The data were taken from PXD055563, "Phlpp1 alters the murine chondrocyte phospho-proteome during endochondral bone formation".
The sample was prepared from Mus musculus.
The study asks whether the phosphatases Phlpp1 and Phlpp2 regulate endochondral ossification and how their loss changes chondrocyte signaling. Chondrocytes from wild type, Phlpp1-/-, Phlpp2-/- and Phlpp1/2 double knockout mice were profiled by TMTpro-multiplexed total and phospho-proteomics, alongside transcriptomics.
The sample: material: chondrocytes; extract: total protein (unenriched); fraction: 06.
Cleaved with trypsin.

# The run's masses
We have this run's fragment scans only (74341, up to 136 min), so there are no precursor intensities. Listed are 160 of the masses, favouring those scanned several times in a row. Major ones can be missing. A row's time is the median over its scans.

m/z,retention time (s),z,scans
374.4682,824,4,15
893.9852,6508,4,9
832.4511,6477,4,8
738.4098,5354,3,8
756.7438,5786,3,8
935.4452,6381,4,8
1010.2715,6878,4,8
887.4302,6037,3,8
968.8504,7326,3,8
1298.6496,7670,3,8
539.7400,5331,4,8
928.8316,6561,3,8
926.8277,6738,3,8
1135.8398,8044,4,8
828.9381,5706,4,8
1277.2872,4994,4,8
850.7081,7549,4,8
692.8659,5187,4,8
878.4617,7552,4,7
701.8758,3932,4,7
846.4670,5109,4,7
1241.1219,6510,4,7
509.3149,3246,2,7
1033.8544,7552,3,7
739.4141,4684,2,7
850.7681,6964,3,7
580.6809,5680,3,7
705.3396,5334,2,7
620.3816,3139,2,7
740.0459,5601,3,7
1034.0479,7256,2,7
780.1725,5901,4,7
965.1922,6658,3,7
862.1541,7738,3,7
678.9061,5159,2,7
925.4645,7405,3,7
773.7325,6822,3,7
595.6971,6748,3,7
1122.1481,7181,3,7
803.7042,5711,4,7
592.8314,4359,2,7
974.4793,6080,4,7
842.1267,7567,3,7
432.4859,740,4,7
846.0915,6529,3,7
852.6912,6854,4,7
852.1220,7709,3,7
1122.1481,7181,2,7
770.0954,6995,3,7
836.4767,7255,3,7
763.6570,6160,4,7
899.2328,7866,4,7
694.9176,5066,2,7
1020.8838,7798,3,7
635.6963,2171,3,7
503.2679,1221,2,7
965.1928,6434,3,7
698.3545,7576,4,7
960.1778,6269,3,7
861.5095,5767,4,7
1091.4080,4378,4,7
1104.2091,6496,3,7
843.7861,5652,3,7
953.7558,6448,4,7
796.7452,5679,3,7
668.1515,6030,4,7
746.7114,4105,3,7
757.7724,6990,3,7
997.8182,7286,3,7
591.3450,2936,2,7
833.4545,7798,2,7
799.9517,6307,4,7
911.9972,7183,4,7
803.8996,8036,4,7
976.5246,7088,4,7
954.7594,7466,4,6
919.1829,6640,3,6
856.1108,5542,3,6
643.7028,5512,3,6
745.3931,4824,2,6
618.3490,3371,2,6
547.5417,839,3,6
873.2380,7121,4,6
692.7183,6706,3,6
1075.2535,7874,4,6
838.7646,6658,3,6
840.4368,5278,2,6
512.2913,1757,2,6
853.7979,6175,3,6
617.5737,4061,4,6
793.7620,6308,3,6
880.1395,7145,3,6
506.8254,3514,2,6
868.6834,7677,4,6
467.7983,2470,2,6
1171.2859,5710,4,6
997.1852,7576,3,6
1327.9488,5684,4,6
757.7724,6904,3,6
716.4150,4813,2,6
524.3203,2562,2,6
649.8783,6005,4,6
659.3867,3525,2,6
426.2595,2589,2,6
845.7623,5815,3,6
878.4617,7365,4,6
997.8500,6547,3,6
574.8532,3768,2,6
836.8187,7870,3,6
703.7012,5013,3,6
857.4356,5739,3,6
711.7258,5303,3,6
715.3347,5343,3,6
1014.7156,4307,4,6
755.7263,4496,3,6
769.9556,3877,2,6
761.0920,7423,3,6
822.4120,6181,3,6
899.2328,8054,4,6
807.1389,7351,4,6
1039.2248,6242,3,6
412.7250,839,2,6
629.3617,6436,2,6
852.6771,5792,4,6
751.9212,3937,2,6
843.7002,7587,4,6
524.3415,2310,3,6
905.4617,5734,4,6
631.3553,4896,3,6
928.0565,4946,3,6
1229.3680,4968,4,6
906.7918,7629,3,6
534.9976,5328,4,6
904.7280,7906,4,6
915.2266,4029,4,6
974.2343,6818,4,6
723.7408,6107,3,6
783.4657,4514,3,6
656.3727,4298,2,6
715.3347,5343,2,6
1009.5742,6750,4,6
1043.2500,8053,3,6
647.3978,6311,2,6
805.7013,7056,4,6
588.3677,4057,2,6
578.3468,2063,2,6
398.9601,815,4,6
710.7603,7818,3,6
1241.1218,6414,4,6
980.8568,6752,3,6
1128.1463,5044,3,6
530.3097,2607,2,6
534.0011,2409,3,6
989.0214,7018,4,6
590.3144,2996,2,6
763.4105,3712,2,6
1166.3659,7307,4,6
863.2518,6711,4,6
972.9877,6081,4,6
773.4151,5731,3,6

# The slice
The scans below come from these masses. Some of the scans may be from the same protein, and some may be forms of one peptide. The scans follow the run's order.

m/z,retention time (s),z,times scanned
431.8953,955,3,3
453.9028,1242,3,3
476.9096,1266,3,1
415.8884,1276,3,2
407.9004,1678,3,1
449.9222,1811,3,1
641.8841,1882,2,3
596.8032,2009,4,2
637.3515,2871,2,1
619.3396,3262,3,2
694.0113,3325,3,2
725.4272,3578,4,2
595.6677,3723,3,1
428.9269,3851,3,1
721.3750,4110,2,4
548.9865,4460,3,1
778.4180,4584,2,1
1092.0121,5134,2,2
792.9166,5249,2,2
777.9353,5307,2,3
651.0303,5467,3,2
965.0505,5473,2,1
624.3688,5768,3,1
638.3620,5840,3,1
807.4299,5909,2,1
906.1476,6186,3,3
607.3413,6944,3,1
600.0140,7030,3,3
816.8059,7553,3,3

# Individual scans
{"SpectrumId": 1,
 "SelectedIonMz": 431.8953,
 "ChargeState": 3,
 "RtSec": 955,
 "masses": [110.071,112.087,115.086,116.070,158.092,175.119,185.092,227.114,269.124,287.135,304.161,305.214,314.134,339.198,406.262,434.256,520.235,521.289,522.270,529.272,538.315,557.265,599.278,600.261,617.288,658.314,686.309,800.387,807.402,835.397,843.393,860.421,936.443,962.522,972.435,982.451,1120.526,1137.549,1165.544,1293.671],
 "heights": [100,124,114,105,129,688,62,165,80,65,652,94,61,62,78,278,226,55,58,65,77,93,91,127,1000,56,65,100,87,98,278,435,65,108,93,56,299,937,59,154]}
Best match: [+304.2071]-ESRPSEER
Certainty: 0.99
Fragment matches:
mz,ion
175.119,y1
304.161,y2
520.235,y4
617.288,y5
860.421,y7
434.256,b1
521.289,b2
339.198,b3++
158.092,y1-NH3
287.135,y2-NH3
599.278,y5-H2O
600.261,y5-NH3
843.393,y7-NH3
406.262,a1
1293.671,parent
185.092,internal PS
314.134,internal PSE
112.087,R-NH3 immonium
305.214,intact tag

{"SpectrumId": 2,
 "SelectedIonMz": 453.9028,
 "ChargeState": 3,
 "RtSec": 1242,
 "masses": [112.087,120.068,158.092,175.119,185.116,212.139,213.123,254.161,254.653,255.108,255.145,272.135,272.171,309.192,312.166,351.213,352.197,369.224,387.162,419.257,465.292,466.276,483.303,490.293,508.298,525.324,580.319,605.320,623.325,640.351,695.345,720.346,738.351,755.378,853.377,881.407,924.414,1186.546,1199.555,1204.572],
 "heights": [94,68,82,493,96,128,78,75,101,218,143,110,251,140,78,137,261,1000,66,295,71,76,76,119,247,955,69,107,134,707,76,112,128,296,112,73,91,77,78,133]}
Best match: [+304.2071]-NADDDRPPR
Certainty: 0.99
Fragment matches:
mz,ion
175.119,y1
272.171,y2
369.224,y3
185.116,y3++
525.324,y4
640.351,y5
755.378,y6
419.257,b1
490.293,b2
605.320,b3
720.346,b4
158.092,y1-NH3
254.161,y2-H2O
255.145,y2-NH3
351.213,y3-H2O
352.197,y3-NH3
508.298,y4-NH3
254.653,y4-NH3++
623.325,y5-NH3
312.166,y5-NH3++
738.351,y6-NH3
853.377,y7-NH3
924.414,y8-NH3
272.135,internal DR
387.162,internal DDR
112.087,R-NH3 immonium

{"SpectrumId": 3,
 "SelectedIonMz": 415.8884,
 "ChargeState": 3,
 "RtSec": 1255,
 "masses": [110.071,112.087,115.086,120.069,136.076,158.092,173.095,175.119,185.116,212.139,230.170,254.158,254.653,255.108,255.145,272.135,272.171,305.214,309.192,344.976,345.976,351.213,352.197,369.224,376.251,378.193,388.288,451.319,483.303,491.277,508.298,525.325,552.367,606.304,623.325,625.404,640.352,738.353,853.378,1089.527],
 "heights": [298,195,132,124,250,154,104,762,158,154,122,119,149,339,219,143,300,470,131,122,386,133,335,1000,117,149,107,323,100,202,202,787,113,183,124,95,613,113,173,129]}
Compared with scan 2, the neutral mass is about 114.04 Da lighter. Recurring here: scan 2's y1, y2, y3, y3++, y4 and y5. Moved by the same mass: scan 2's b2 to 376.251 (b1 here), b3 to 491.277 (b2 here), b4 to 606.304 (b3 here).
Best match: [+304.2071]-ADDDRPPR
Certainty: 0.99
Fragment matches:
mz,ion
175.119,y1
272.171,y2
369.224,y3
185.116,y3++
525.325,y4
640.352,y5
378.193,y6++
376.251,b1
491.277,b2
606.304,b3
158.092,y1-NH3
255.145,y2-NH3
351.213,y3-H2O
352.197,y3-NH3
508.298,y4-NH3
254.653,y4-NH3++
623.325,y5-NH3
738.353,y6-NH3
853.378,y7-NH3
272.135,internal DR
112.087,R-NH3 immonium
305.214,intact tag

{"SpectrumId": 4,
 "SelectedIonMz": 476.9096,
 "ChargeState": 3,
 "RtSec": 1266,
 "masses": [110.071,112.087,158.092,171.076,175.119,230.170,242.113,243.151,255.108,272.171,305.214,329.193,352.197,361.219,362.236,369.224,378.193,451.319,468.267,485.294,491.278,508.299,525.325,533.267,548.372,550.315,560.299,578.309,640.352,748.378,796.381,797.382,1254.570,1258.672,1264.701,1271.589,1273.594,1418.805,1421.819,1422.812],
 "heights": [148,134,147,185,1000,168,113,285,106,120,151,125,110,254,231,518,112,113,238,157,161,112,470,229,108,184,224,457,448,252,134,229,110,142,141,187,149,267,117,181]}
Best match: [+304.2071]-H[+15.9949]TDDDRPPR
Certainty: 0.70
Fragment matches:
mz,ion
175.119,y1
272.171,y2
369.224,y3
525.325,y4
640.352,y5
378.193,y6++
158.092,y1-NH3
352.197,y3-NH3
508.299,y4-NH3
110.071,H immonium
112.087,R-NH3 immonium
305.214,intact tag

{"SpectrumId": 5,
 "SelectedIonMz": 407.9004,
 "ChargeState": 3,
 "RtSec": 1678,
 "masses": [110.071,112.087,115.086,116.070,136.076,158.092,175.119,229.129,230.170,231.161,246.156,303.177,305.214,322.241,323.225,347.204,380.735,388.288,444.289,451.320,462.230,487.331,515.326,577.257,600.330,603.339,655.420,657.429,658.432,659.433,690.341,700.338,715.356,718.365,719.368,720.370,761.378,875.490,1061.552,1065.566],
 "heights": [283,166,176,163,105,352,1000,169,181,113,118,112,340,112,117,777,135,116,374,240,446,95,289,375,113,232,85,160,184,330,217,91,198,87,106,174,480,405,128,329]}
Best match: [+304.2071]-RALDDTAR
Certainty: 0.99
Fragment matches:
mz,ion
175.119,y1
246.156,y2
347.204,y3
462.230,y4
577.257,y5
690.341,y6
761.378,y7
231.161,b1++
323.225,b3++
380.735,b4++
875.490,b5
158.092,y1-NH3
229.129,y2-NH3
515.326,b2-NH3
112.087,R-NH3 immonium
305.214,intact tag

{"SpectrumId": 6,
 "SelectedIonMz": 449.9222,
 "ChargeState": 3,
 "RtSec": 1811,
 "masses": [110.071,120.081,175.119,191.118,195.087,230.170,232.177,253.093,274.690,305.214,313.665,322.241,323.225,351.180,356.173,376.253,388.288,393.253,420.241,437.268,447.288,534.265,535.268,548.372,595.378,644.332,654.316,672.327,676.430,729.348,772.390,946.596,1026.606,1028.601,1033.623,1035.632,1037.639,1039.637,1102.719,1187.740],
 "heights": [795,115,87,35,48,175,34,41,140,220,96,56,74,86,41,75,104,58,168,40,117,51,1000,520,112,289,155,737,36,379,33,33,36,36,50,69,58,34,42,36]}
Best match: [+304.2071]-N[+0.9840]DHGAPK[+304.2071]
Certainty: 0.95
Fragment matches:
mz,ion
548.372,y2
274.690,y2++
676.430,y4
420.241,b1
535.268,b2
672.327,b3
729.348,b4
654.316,b3-H2O
356.173,b4-H2O++
644.332,a3
195.087,internal HG
253.093,internal DH
110.071,H immonium
305.214,intact tag

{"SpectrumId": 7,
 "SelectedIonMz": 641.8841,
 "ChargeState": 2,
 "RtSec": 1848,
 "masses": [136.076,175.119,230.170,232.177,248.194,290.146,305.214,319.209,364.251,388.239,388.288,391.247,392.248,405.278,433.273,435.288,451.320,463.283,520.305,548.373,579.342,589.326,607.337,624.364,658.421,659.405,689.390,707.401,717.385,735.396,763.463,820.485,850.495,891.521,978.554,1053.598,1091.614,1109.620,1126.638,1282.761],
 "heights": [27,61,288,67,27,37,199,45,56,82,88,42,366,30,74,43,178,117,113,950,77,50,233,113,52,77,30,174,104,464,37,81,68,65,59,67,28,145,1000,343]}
Best match: [+304.2071]-SAGSQPK[+304.2071]
Certainty: 0.99
Fragment matches:
mz,ion
451.320,y1
548.373,y2
763.463,y4
820.485,y5
891.521,y6
392.248,b1
463.283,b2
520.305,b3
607.337,b4
735.396,b5
658.421,y3-H2O
659.405,y3-NH3
589.326,b4-H2O
717.385,b5-H2O
364.251,a1
435.288,a2
579.342,a4
707.401,a5
1282.761,parent
305.214,intact tag

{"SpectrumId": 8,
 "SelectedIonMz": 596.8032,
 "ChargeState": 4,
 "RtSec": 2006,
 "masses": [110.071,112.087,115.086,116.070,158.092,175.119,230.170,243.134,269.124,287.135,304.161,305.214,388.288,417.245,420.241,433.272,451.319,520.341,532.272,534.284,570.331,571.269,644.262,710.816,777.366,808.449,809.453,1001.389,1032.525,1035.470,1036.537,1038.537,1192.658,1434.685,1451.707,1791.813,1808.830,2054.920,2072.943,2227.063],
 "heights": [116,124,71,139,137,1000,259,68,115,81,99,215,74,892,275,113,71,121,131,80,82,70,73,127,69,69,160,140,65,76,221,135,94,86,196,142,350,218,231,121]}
Best match: [+304.2071]-DNQDREENDK[+304.2071]DLER
Certainty: 0.99
Fragment matches:
mz,ion
175.119,y1
304.161,y2
417.245,y3
532.272,y4
420.241,b1
534.284,b2
777.366,b4
710.816,b9++
158.092,y1-NH3
287.135,y2-NH3
243.134,internal LE
112.087,R-NH3 immonium
305.214,intact tag

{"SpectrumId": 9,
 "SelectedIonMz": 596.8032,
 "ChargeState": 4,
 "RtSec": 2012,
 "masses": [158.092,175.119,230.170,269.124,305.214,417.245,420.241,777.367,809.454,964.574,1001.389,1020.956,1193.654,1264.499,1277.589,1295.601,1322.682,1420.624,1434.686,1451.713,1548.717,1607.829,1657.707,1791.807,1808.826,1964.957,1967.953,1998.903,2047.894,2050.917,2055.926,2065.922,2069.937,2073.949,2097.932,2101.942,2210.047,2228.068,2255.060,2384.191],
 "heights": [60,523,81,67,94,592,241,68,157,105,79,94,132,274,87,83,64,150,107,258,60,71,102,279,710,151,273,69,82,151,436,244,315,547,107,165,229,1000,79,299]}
Same precursor as scan 8 and at about the same time. Shared peaks include scan 8's b1, b4, y1 and y3.
Best match: [+304.2071]-DNQDREENDK[+304.2071]DLER
Certainty: 0.99
Fragment matches:
mz,ion
175.119,y1
417.245,y3
964.574,y5
1193.654,y7
1322.682,y8
1607.829,y10
1964.957,y13
420.241,b1
777.367,b4
1420.624,b9
1967.953,b11
158.092,y1-NH3
2384.191,parent
305.214,intact tag

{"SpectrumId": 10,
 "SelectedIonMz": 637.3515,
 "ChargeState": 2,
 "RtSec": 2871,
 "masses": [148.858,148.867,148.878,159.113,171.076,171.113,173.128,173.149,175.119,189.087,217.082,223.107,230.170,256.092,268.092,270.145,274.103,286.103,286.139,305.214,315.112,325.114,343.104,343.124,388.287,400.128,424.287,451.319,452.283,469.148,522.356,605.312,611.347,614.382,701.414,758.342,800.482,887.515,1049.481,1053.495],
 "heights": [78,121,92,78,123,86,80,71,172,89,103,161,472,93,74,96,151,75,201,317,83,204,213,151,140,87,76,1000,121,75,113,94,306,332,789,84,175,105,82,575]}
Best match: IGDTSVSYK[+304.2071]
Certainty: 0.99
Fragment matches:
mz,ion
451.319,y1
614.382,y2
701.414,y3
800.482,y4
887.515,y5
171.113,b2
286.139,b3
256.092,internal GDT-H2O
274.103,internal GDT
305.214,intact tag

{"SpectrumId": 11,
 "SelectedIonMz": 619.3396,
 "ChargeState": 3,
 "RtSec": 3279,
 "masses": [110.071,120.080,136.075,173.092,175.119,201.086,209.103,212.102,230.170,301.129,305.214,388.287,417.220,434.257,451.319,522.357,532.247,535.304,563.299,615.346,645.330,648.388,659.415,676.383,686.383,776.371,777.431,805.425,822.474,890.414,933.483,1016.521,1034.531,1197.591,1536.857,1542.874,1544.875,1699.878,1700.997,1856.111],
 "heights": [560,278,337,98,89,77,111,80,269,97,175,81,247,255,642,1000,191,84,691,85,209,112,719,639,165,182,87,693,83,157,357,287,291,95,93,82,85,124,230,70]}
Best match: [+304.2071]-EELEQTYHAK[+304.2071]
Certainty: 0.99
Fragment matches:
mz,ion
451.319,y1
522.357,y2
659.415,y3
822.474,y4
434.257,b1
563.299,b2
676.383,b3
805.425,b4
933.483,b5
1034.531,b6
1197.591,b7
1016.521,b6-H2O
535.304,a2
648.388,a3
777.431,a4
209.103,internal HA
301.129,internal YH
110.071,H immonium
136.075,Y immonium
305.214,intact tag

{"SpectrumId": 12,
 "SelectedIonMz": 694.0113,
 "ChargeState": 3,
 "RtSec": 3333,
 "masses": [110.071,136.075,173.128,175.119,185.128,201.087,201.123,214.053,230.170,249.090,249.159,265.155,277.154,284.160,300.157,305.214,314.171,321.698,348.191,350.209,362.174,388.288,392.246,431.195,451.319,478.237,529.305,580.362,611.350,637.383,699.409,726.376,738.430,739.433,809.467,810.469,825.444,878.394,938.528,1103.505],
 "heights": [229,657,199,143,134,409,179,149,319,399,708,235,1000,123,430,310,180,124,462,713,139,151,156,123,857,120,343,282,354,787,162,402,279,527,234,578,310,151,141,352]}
Best match: [+304.2071]-SHLGMFPQNSTSEANR
Certainty: 0.90
Fragment matches:
mz,ion
175.119,y1
878.394,y8
1103.505,y10
392.246,b1
529.305,b2
265.155,b2++
321.698,b3++
699.409,b4
350.209,b4++
110.071,H immonium
305.214,intact tag

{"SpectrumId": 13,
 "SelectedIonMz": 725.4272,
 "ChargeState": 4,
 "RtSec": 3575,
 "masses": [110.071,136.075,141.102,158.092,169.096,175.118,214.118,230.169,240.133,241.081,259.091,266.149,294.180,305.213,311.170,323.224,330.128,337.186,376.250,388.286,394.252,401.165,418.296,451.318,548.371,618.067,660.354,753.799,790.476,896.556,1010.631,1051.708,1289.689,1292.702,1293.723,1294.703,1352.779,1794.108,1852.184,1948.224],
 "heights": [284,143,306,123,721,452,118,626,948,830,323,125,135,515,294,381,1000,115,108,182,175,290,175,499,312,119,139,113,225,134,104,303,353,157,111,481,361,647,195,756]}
Best match: [+42.0106]-SEAAPAAPAAAPPAEK[+304.2071]APAK[+304.2071]K[+304.2071]
Certainty: 0.90
Fragment matches:
mz,ion
451.318,y1
1051.708,y4
1852.184,y9
618.067,y9+++
1010.631,y11++
753.799,y14+++
259.091,b2
330.128,b3
401.165,b4
241.081,b2-H2O
214.118,internal AAA
240.133,internal AAP
266.149,internal APP
311.170,internal AAPA
337.186,internal PAAP
305.213,intact tag

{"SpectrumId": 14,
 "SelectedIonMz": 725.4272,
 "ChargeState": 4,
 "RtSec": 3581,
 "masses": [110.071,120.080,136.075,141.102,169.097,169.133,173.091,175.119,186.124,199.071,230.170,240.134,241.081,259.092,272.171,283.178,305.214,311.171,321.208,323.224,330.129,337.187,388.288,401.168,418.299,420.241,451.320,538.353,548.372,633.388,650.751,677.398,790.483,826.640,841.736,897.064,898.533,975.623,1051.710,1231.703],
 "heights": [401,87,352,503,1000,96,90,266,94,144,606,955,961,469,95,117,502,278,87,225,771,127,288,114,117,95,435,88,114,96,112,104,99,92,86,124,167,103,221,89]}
The same precursor as scan 13 and at about the same time. The peaks in common include scan 13's b2, b3, b4, y1 and y4.
Best match: [+42.0106]-SEAAPAAPAAAPPAEK[+304.2071]APAK[+304.2071]K[+304.2071]
Certainty: 0.90
Fragment matches:
mz,ion
451.320,y1
1051.710,y4
259.092,b2
330.129,b3
401.168,b4
241.081,b2-H2O
240.134,internal AAP
311.171,internal AAPA
337.187,internal PAAP
633.388,internal AEK[+304.2071]
898.533,internal PPAEK[+304.2071]A
305.214,intact tag

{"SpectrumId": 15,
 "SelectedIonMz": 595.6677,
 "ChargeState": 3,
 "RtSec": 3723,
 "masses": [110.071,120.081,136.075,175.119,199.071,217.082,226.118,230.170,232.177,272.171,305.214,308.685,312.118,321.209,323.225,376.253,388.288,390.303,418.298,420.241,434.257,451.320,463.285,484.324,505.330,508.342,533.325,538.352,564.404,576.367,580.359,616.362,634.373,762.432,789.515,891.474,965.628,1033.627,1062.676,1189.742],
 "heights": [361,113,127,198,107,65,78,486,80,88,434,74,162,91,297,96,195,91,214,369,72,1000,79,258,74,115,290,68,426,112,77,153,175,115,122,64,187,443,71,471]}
Best match: [+304.2071]-DITQENSELK[+304.2071]
Certainty: 0.99
Fragment matches:
mz,ion
451.320,y1
564.404,y2
420.241,b1
533.325,b2
634.373,b3
762.432,b4
891.474,b5
616.362,b3-H2O
505.330,a2
305.214,intact tag

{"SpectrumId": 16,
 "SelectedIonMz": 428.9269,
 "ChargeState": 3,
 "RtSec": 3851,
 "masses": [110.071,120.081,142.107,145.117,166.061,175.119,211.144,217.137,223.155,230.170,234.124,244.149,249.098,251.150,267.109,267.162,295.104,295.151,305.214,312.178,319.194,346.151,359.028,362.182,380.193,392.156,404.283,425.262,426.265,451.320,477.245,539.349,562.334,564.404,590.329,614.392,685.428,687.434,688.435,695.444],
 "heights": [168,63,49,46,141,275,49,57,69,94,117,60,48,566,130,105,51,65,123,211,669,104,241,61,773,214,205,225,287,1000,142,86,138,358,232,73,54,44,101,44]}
Best match: IHEPIMLK[+304.2071]
Certainty: 0.99
Fragment matches:
mz,ion
451.320,y1
564.404,y2
695.444,y3
251.150,b2
380.193,b3
477.245,b4
590.329,b5
362.182,b3-H2O
223.155,a2
562.334,a5
211.144,internal PI
249.098,internal HE-H2O
267.109,internal HE
110.071,H immonium
305.214,intact tag

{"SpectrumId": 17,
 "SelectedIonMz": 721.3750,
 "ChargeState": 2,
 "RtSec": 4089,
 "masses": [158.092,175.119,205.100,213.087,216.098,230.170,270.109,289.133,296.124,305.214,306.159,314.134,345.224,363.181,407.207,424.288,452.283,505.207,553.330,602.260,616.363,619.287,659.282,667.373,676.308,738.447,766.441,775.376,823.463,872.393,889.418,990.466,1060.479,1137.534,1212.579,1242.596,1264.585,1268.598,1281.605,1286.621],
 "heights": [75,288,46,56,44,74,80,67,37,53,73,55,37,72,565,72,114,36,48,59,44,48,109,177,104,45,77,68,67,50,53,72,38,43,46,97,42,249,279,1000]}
Best match: [+304.2071]-FTNVGPDTMR
Certainty: 0.75
Fragment matches:
mz,ion
175.119,y1
306.159,y2
407.207,y3
619.287,y5
676.308,y6
775.376,y7
889.418,y8
990.466,y9
452.283,b1
553.330,b2
667.373,b3
766.441,b4
823.463,b5
158.092,y1-NH3
289.133,y2-NH3
505.207,y4-NH3
602.260,y5-NH3
659.282,y6-NH3
872.393,y8-NH3
424.288,a1
738.447,a4
213.087,internal PD
216.098,internal TN
270.109,internal GPD
296.124,internal PDT-H2O
314.134,internal PDT
305.214,intact tag

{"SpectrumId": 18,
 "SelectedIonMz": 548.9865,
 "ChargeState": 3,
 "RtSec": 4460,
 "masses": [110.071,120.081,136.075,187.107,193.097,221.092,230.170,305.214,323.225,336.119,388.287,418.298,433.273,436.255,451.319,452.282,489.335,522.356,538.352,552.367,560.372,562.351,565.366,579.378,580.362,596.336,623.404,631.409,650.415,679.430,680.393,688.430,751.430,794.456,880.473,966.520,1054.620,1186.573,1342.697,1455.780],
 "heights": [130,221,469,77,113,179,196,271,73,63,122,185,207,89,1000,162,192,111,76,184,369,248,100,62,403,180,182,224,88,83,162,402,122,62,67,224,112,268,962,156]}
Best match: [+304.2071]-LAAAGYDVEK[+304.2071]
Certainty: 0.99
Fragment matches:
mz,ion
451.319,y1
580.362,y2
679.430,y3
794.456,y4
418.298,b1
489.335,b2
560.372,b3
631.409,b4
688.430,b5
966.520,b7
562.351,y2-H2O
193.097,internal GY-CO
221.092,internal GY
336.119,internal GYD
136.075,Y immonium
305.214,intact tag

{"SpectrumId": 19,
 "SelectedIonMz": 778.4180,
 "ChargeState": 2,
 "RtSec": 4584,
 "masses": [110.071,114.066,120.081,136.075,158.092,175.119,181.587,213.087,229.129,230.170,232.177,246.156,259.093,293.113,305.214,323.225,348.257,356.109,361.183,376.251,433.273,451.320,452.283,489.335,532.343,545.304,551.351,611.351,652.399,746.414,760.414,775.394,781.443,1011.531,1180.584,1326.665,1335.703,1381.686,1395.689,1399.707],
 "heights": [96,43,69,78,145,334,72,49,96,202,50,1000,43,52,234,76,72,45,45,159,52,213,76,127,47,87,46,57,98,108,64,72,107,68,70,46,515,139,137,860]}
Best match: [+304.2071]-ALYETELADAR
Certainty: 0.99
Fragment matches:
mz,ion
175.119,y1
246.156,y2
361.183,y3
545.304,y5
775.394,y7
1180.584,y10
376.251,b1
489.335,b2
652.399,b3
781.443,b4
1011.531,b6
158.092,y1-NH3
229.129,y2-NH3
348.257,a1
293.113,internal YE
136.075,Y immonium
305.214,intact tag

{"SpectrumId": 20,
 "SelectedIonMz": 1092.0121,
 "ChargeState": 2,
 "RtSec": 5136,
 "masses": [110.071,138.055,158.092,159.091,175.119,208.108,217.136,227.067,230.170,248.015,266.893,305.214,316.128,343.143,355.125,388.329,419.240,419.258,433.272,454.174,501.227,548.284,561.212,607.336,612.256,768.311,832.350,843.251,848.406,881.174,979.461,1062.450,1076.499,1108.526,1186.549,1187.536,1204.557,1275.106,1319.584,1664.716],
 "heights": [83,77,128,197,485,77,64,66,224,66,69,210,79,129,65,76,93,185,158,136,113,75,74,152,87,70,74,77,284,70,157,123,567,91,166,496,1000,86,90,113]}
Best match: [+304.2071]-NTSEQDQPMGGWEMIR
Certainty: 0.99
Fragment matches:
mz,ion
175.119,y1
419.240,y3
548.284,y4
848.406,y7
1076.499,y9
1319.584,y11
419.258,b1
607.336,b3
979.461,b6
158.092,y1-NH3
1187.536,b8-NH3
316.128,internal WE
343.143,internal PMGG
159.091,W immonium
305.214,intact tag

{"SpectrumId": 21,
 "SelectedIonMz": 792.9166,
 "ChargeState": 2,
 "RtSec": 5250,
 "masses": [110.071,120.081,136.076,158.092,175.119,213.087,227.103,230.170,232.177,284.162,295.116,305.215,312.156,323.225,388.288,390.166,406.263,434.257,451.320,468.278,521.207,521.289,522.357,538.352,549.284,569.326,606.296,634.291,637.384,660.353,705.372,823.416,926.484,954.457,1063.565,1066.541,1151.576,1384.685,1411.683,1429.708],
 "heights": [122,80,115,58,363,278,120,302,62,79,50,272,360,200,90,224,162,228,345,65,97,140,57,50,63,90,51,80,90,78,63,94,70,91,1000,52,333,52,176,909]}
Best match: [+304.2071]-EPEYMLLTER
Certainty: 0.99
Fragment matches:
mz,ion
175.119,y1
1151.576,y9
434.257,b1
660.353,b3
823.416,b4
954.457,b5
158.092,y1-NH3
406.263,a1
390.166,internal PEY
521.207,internal PEYM
634.291,internal PEYML
136.076,Y immonium
305.215,intact tag

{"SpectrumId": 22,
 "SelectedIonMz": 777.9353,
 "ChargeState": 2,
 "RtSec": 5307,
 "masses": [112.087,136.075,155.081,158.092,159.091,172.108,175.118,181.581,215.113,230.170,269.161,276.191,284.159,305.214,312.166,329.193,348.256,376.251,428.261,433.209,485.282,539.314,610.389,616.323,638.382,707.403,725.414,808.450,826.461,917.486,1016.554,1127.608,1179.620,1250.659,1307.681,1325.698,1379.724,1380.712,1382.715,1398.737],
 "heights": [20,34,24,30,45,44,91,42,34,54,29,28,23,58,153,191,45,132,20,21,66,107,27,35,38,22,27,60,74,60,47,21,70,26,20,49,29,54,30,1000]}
Best match: [+304.2071]-AYVSTLMGVPGR
Certainty: 0.99
Fragment matches:
mz,ion
175.118,y1
329.193,y3
428.261,y4
485.282,y5
616.323,y6
917.486,y9
1016.554,y10
1179.620,y11
376.251,b1
539.314,b2
638.382,b3
725.414,b4
826.461,b5
1127.608,b8
158.092,y1-NH3
215.113,y2-NH3
312.166,y3-NH3
707.403,b4-H2O
808.450,b5-H2O
348.256,a1
610.389,a3
155.081,internal PG
433.209,internal STLM
112.087,R-NH3 immonium
136.075,Y immonium
305.214,intact tag

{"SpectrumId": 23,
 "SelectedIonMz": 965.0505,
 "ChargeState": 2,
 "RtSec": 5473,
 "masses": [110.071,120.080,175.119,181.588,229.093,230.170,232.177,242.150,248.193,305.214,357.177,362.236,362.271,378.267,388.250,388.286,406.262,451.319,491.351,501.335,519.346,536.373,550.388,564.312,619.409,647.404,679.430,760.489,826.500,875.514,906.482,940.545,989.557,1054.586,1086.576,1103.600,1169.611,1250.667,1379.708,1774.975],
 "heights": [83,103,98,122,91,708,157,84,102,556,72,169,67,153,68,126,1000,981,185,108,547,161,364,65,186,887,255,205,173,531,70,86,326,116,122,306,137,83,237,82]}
Best match: [+304.2071]-TLQLDNNFEVK[+304.2071]
Certainty: 0.99
Fragment matches:
mz,ion
451.319,y1
550.388,y2
679.430,y3
826.500,y4
940.545,y5
1054.586,y6
1169.611,y7
406.262,b1
519.346,b2
647.404,b3
760.489,b4
875.514,b5
989.557,b6
1103.600,b7
1250.667,b8
1379.708,b9
501.335,b2-H2O
1086.576,b7-NH3
378.267,a1
491.351,a2
619.409,a3
229.093,internal NN
242.150,internal LQ
357.177,internal QLD
120.080,F immonium
305.214,intact tag

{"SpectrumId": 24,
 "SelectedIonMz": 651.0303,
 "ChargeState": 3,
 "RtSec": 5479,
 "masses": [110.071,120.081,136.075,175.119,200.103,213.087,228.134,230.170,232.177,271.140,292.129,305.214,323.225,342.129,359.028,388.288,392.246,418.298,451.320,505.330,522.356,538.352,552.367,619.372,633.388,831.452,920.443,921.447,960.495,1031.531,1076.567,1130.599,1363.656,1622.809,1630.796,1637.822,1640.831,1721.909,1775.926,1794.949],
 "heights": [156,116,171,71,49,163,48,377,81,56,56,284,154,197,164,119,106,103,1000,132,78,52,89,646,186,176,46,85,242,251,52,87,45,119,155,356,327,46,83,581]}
Best match: [+304.2071]-TLQLDNNFEVK[+304.2071], carrying a sodium ion in place of a proton (+21.982 Da) at an undetermined site
Certainty: 0.25
Alternative assignments: [+304.2071]-SIC[+57.0215]AEAALC[+57.0215]ALRRR (confidence 0.05)
Fragment matches (best match):
mz,ion
451.320,y1
1076.567,y6
831.452,y4-NH3
120.081,F immonium
305.214,intact tag

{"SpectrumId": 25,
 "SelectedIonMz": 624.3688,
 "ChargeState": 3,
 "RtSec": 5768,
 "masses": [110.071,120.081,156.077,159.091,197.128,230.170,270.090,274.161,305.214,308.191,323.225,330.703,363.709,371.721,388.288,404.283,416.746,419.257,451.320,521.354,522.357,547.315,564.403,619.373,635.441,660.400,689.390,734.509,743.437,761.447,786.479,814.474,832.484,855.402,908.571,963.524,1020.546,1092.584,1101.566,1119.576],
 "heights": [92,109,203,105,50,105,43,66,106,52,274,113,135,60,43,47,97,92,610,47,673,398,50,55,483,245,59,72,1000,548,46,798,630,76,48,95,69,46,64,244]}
Best match: [+304.2071]-NQLTAMSSVLAK[+304.2071]
Certainty: 0.99
Fragment matches:
mz,ion
451.320,y1
522.357,y2
635.441,y3
734.509,y4
908.571,y6
419.257,b1
547.315,b2
660.400,b3
761.447,b4
832.484,b5
963.524,b6
743.437,b4-H2O
814.474,b5-H2O
1119.576,b8-H2O
305.214,intact tag

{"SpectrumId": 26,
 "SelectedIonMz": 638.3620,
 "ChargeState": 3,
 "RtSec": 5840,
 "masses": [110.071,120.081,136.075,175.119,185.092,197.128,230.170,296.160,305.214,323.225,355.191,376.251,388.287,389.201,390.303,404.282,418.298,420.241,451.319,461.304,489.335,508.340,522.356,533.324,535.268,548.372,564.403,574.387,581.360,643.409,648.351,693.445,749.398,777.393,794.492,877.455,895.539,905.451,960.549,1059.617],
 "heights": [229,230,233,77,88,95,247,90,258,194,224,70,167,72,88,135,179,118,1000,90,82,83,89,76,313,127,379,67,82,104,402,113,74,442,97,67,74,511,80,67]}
Best match: [+304.2071]-DDLEQLTTEIK[+304.2071]
Certainty: 0.99
Fragment matches:
mz,ion
451.319,y1
564.403,y2
693.445,y3
794.492,y4
895.539,y5
420.241,b1
535.268,b2
648.351,b3
777.393,b4
905.451,b5
749.398,a4
877.455,a5
305.214,intact tag

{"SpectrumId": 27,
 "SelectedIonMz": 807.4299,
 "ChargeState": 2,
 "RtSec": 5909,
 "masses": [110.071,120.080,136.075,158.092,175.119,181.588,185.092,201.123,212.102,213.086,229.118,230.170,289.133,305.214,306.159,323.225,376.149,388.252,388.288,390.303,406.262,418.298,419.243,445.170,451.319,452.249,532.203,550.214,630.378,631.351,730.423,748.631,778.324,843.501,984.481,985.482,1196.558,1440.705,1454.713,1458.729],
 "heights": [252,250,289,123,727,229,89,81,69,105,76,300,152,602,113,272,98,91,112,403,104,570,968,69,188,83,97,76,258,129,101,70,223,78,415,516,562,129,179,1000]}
Best match: [+304.2071]-LPDYSSIDIMR
Certainty: 0.85
Fragment matches:
mz,ion
175.119,y1
306.159,y2
419.243,y3
984.481,y8
1196.558,y10
418.298,b1
630.378,b3
158.092,y1-NH3
289.133,y2-NH3
390.303,a1
185.092,internal PD-CO
201.123,internal SI
213.086,internal PD
229.118,internal ID
376.149,internal PDY
550.214,internal PDYSS
136.075,Y immonium
305.214,intact tag
985.482,y8 isotope

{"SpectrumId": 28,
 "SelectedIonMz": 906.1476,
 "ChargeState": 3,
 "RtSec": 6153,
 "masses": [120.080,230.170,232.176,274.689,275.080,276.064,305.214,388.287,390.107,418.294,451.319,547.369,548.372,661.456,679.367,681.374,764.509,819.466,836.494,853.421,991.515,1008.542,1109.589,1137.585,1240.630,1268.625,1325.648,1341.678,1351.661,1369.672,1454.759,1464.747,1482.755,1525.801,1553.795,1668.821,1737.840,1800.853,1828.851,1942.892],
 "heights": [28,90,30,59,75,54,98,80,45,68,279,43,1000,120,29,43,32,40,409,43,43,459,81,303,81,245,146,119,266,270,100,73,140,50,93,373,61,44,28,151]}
Best match: [+304.2071]-RFLDGDEMTLADC[+57.0215]NLLPK[+304.2071]
Certainty: 0.99
Fragment matches:
mz,ion
451.319,y1
548.372,y2
274.689,y2++
661.456,y3
836.494,b4
1008.542,b6
1137.585,b7
1268.625,b8
1369.672,b9
1482.755,b10
1553.795,b11
1668.821,b12
1828.851,b13
1942.892,b14
819.466,b4-NH3
991.515,b6-NH3
1351.661,b9-H2O
1464.747,b10-H2O
1109.589,a7
1240.630,a8
1341.678,a9
1454.759,a10
1525.801,a11
1800.853,a13
275.080,internal C[+57.0215]N
276.064,internal DC[+57.0215]
390.107,internal DC[+57.0215]N
120.080,F immonium
305.214,intact tag

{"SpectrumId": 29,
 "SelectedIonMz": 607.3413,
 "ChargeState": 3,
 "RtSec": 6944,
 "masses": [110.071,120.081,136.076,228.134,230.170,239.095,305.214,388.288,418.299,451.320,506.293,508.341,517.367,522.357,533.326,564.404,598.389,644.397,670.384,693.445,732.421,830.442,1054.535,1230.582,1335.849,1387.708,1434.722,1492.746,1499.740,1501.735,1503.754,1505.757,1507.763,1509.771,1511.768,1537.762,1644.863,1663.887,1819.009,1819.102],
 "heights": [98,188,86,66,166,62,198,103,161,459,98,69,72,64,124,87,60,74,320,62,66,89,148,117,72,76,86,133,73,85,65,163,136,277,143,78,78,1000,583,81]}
Best match: [+304.2071]-IQELEDMLAK[+304.2071] plus a sodium ion in place of a proton (+21.982 Da), site not determined
Certainty: 0.40
Fragment matches:
mz,ion
451.320,y1
522.357,y2
418.299,b1
1054.535,b6
305.214,intact tag

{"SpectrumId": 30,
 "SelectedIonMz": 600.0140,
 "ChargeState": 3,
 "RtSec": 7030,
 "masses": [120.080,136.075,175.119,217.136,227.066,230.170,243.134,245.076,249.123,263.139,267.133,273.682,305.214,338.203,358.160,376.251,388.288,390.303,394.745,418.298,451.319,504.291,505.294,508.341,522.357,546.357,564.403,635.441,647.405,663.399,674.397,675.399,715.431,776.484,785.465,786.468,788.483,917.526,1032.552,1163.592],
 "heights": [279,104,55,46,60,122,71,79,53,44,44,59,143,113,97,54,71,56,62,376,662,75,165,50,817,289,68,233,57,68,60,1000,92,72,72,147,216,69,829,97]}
Best match: [+304.2071]-IQELEDMLAK[+304.2071]
Certainty: 0.99
Fragment matches:
mz,ion
451.319,y1
522.357,y2
635.441,y3
418.298,b1
546.357,b2
675.399,b3
788.483,b4
917.526,b5
1032.552,b6
1163.592,b7
390.303,a1
647.405,a3
227.066,internal ED-H2O
243.134,internal EL
245.076,internal ED
358.160,internal LED
305.214,intact tag

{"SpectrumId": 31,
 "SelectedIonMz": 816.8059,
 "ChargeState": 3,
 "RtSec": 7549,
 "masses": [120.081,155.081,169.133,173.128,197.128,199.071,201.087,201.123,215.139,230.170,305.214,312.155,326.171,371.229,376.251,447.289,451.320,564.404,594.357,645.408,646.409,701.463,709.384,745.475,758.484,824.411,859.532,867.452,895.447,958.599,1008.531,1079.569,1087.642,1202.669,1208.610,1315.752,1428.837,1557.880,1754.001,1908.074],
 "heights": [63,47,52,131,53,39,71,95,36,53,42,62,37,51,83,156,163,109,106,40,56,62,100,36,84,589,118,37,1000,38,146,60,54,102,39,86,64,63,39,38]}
Best match: TVLGIGPGPVELIDEVTGHLK[+304.2071]
Certainty: 0.99
Fragment matches:
mz,ion
451.320,y1
564.404,y2
701.463,y3
758.484,y4
859.532,y5
958.599,y6
1087.642,y7
1202.669,y8
1315.752,y9
1428.837,y10
1557.880,y11
1754.001,y13
1908.074,y15
201.123,b2
371.229,b4
173.128,a2
326.171,internal PVE
305.214,intact tag

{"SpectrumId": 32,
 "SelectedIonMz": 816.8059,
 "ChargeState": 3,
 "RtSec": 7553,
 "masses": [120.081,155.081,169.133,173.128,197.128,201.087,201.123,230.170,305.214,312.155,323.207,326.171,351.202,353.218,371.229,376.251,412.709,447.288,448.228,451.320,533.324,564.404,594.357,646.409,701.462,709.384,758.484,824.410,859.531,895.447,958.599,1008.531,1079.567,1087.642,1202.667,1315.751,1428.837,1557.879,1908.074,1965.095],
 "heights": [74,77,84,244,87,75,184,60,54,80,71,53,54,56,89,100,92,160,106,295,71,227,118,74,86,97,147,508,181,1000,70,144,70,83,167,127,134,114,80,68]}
The same precursor as scan 31 and at about the same time. The peaks in common include scan 31's y5, y6, y7, y8, y9, y10, y11 and y15.
Best match: TVLGIGPGPVELIDEVTGHLK[+304.2071]
Certainty: 0.99
Fragment matches:
mz,ion
451.320,y1
564.404,y2
701.462,y3
758.484,y4
859.531,y5
958.599,y6
1087.642,y7
1202.667,y8
1315.751,y9
1428.837,y10
1557.879,y11
1908.074,y15
1965.095,y16
201.123,b2
371.229,b4
353.218,b4-H2O
173.128,a2
155.081,internal GP
169.133,internal PV-CO
197.128,internal PV
326.171,internal PVE
351.202,internal PGPV
305.214,intact tag

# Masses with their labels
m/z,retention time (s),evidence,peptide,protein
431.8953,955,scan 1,[+304.2071]-ESRPSEER,Eif3a
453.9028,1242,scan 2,[+304.2071]-NADDDRPPR,Eif3a
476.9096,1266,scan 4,[+304.2071]-H[+15.9949]TDDDRPPR (uncertain),"Eif3a, if the peptide is right"
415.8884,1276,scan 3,[+304.2071]-ADDDRPPR,Eif3a
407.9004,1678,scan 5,[+304.2071]-RALDDTAR,Lmnb1
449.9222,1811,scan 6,[+304.2071]-N[+0.9840]DHGAPK[+304.2071],Golm2
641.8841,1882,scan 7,[+304.2071]-SAGSQPK[+304.2071],Morf4l2
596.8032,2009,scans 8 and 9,[+304.2071]-DNQDREENDK[+304.2071]DLER,Eif3a
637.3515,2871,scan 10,IGDTSVSYK[+304.2071],Lmnb1
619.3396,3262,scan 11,[+304.2071]-EELEQTYHAK[+304.2071],Lmnb1
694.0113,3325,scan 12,[+304.2071]-SHLGMFPQNSTSEANR,Ptrh2
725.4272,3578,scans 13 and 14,[+42.0106]-SEAAPAAPAAAPPAEK[+304.2071]APAK[+304.2071]K[+304.2071],H1-2
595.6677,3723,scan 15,[+304.2071]-DITQENSELK[+304.2071],Tapt1
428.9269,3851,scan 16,IHEPIMLK[+304.2071],Eif3a
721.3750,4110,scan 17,[+304.2071]-FTNVGPDTMR (uncertain),-
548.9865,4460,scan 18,[+304.2071]-LAAAGYDVEK[+304.2071],H1-2 (or a close relative)
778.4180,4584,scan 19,[+304.2071]-ALYETELADAR,Lmnb1
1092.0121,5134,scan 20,[+304.2071]-NTSEQDQPMGGWEMIR,Lmnb1
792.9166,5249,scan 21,[+304.2071]-EPEYMLLTER,Stau1
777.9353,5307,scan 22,[+304.2071]-AYVSTLMGVPGR,Eif3f
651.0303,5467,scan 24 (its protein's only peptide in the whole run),[+304.2071]-TLQLDNNFEVK[+304.2071] with a sodium ion in place of a proton (+21.982 Da); the site is not settled (only a guess),"Prpf19, if the peptide is right (rests on one peptide)"
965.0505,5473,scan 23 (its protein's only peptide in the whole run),[+304.2071]-TLQLDNNFEVK[+304.2071],Prpf19 (rests on one peptide)
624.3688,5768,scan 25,[+304.2071]-NQLTAMSSVLAK[+304.2071],Eif3a
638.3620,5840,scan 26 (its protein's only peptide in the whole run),[+304.2071]-DDLEQLTTEIK[+304.2071],Stx3 (rests on one peptide)
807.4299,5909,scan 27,[+304.2071]-LPDYSSIDIMR,Trip12
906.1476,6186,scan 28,[+304.2071]-RFLDGDEMTLADC[+57.0215]NLLPK[+304.2071],Clic4
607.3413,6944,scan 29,"[+304.2071]-IQELEDMLAK[+304.2071] plus a sodium ion in place of a proton (+21.982 Da), site not determined (only a guess)","Lmnb1, if the peptide is right"
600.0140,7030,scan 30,[+304.2071]-IQELEDMLAK[+304.2071],Lmnb1
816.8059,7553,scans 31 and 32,TVLGIGPGPVELIDEVTGHLK[+304.2071],Ptrh2

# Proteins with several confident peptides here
- Scans 1, 2, 3, 8, 9, 16 and 25: 6 peptides of Eukaryotic translation initiation factor 3 subunit A (Eif3a, P23116). These scans cover residues 46-53, 521-532, 991-999, 1155-1162 and 1173-1186 of its 1344 residues. Scan 4 may belong here too.
- Scans 5, 10, 11, 19, 20 and 30: 6 peptides of Lamin-B1 (Lmnb1, P14733). These scans cover residues 81-99, 263-272, 322-331, 459-474 and 476-484 of its 588 residues. Scan 29 may belong here too.
- Scans 12, 31 and 32: 2 peptides of Peptidyl-tRNA hydrolase 2, mitochondrial (Ptrh2, Q8R2Y8). These scans cover residues 35-50 and 159-179 of its 181 residues.
- Scans 13, 14 and 18: 2 peptides of Histone H1.2 (H1-2, P15864). These scans cover residues 2-22 and 66-75 of its 212 residues. 1 of the peptides could also come from a close relative.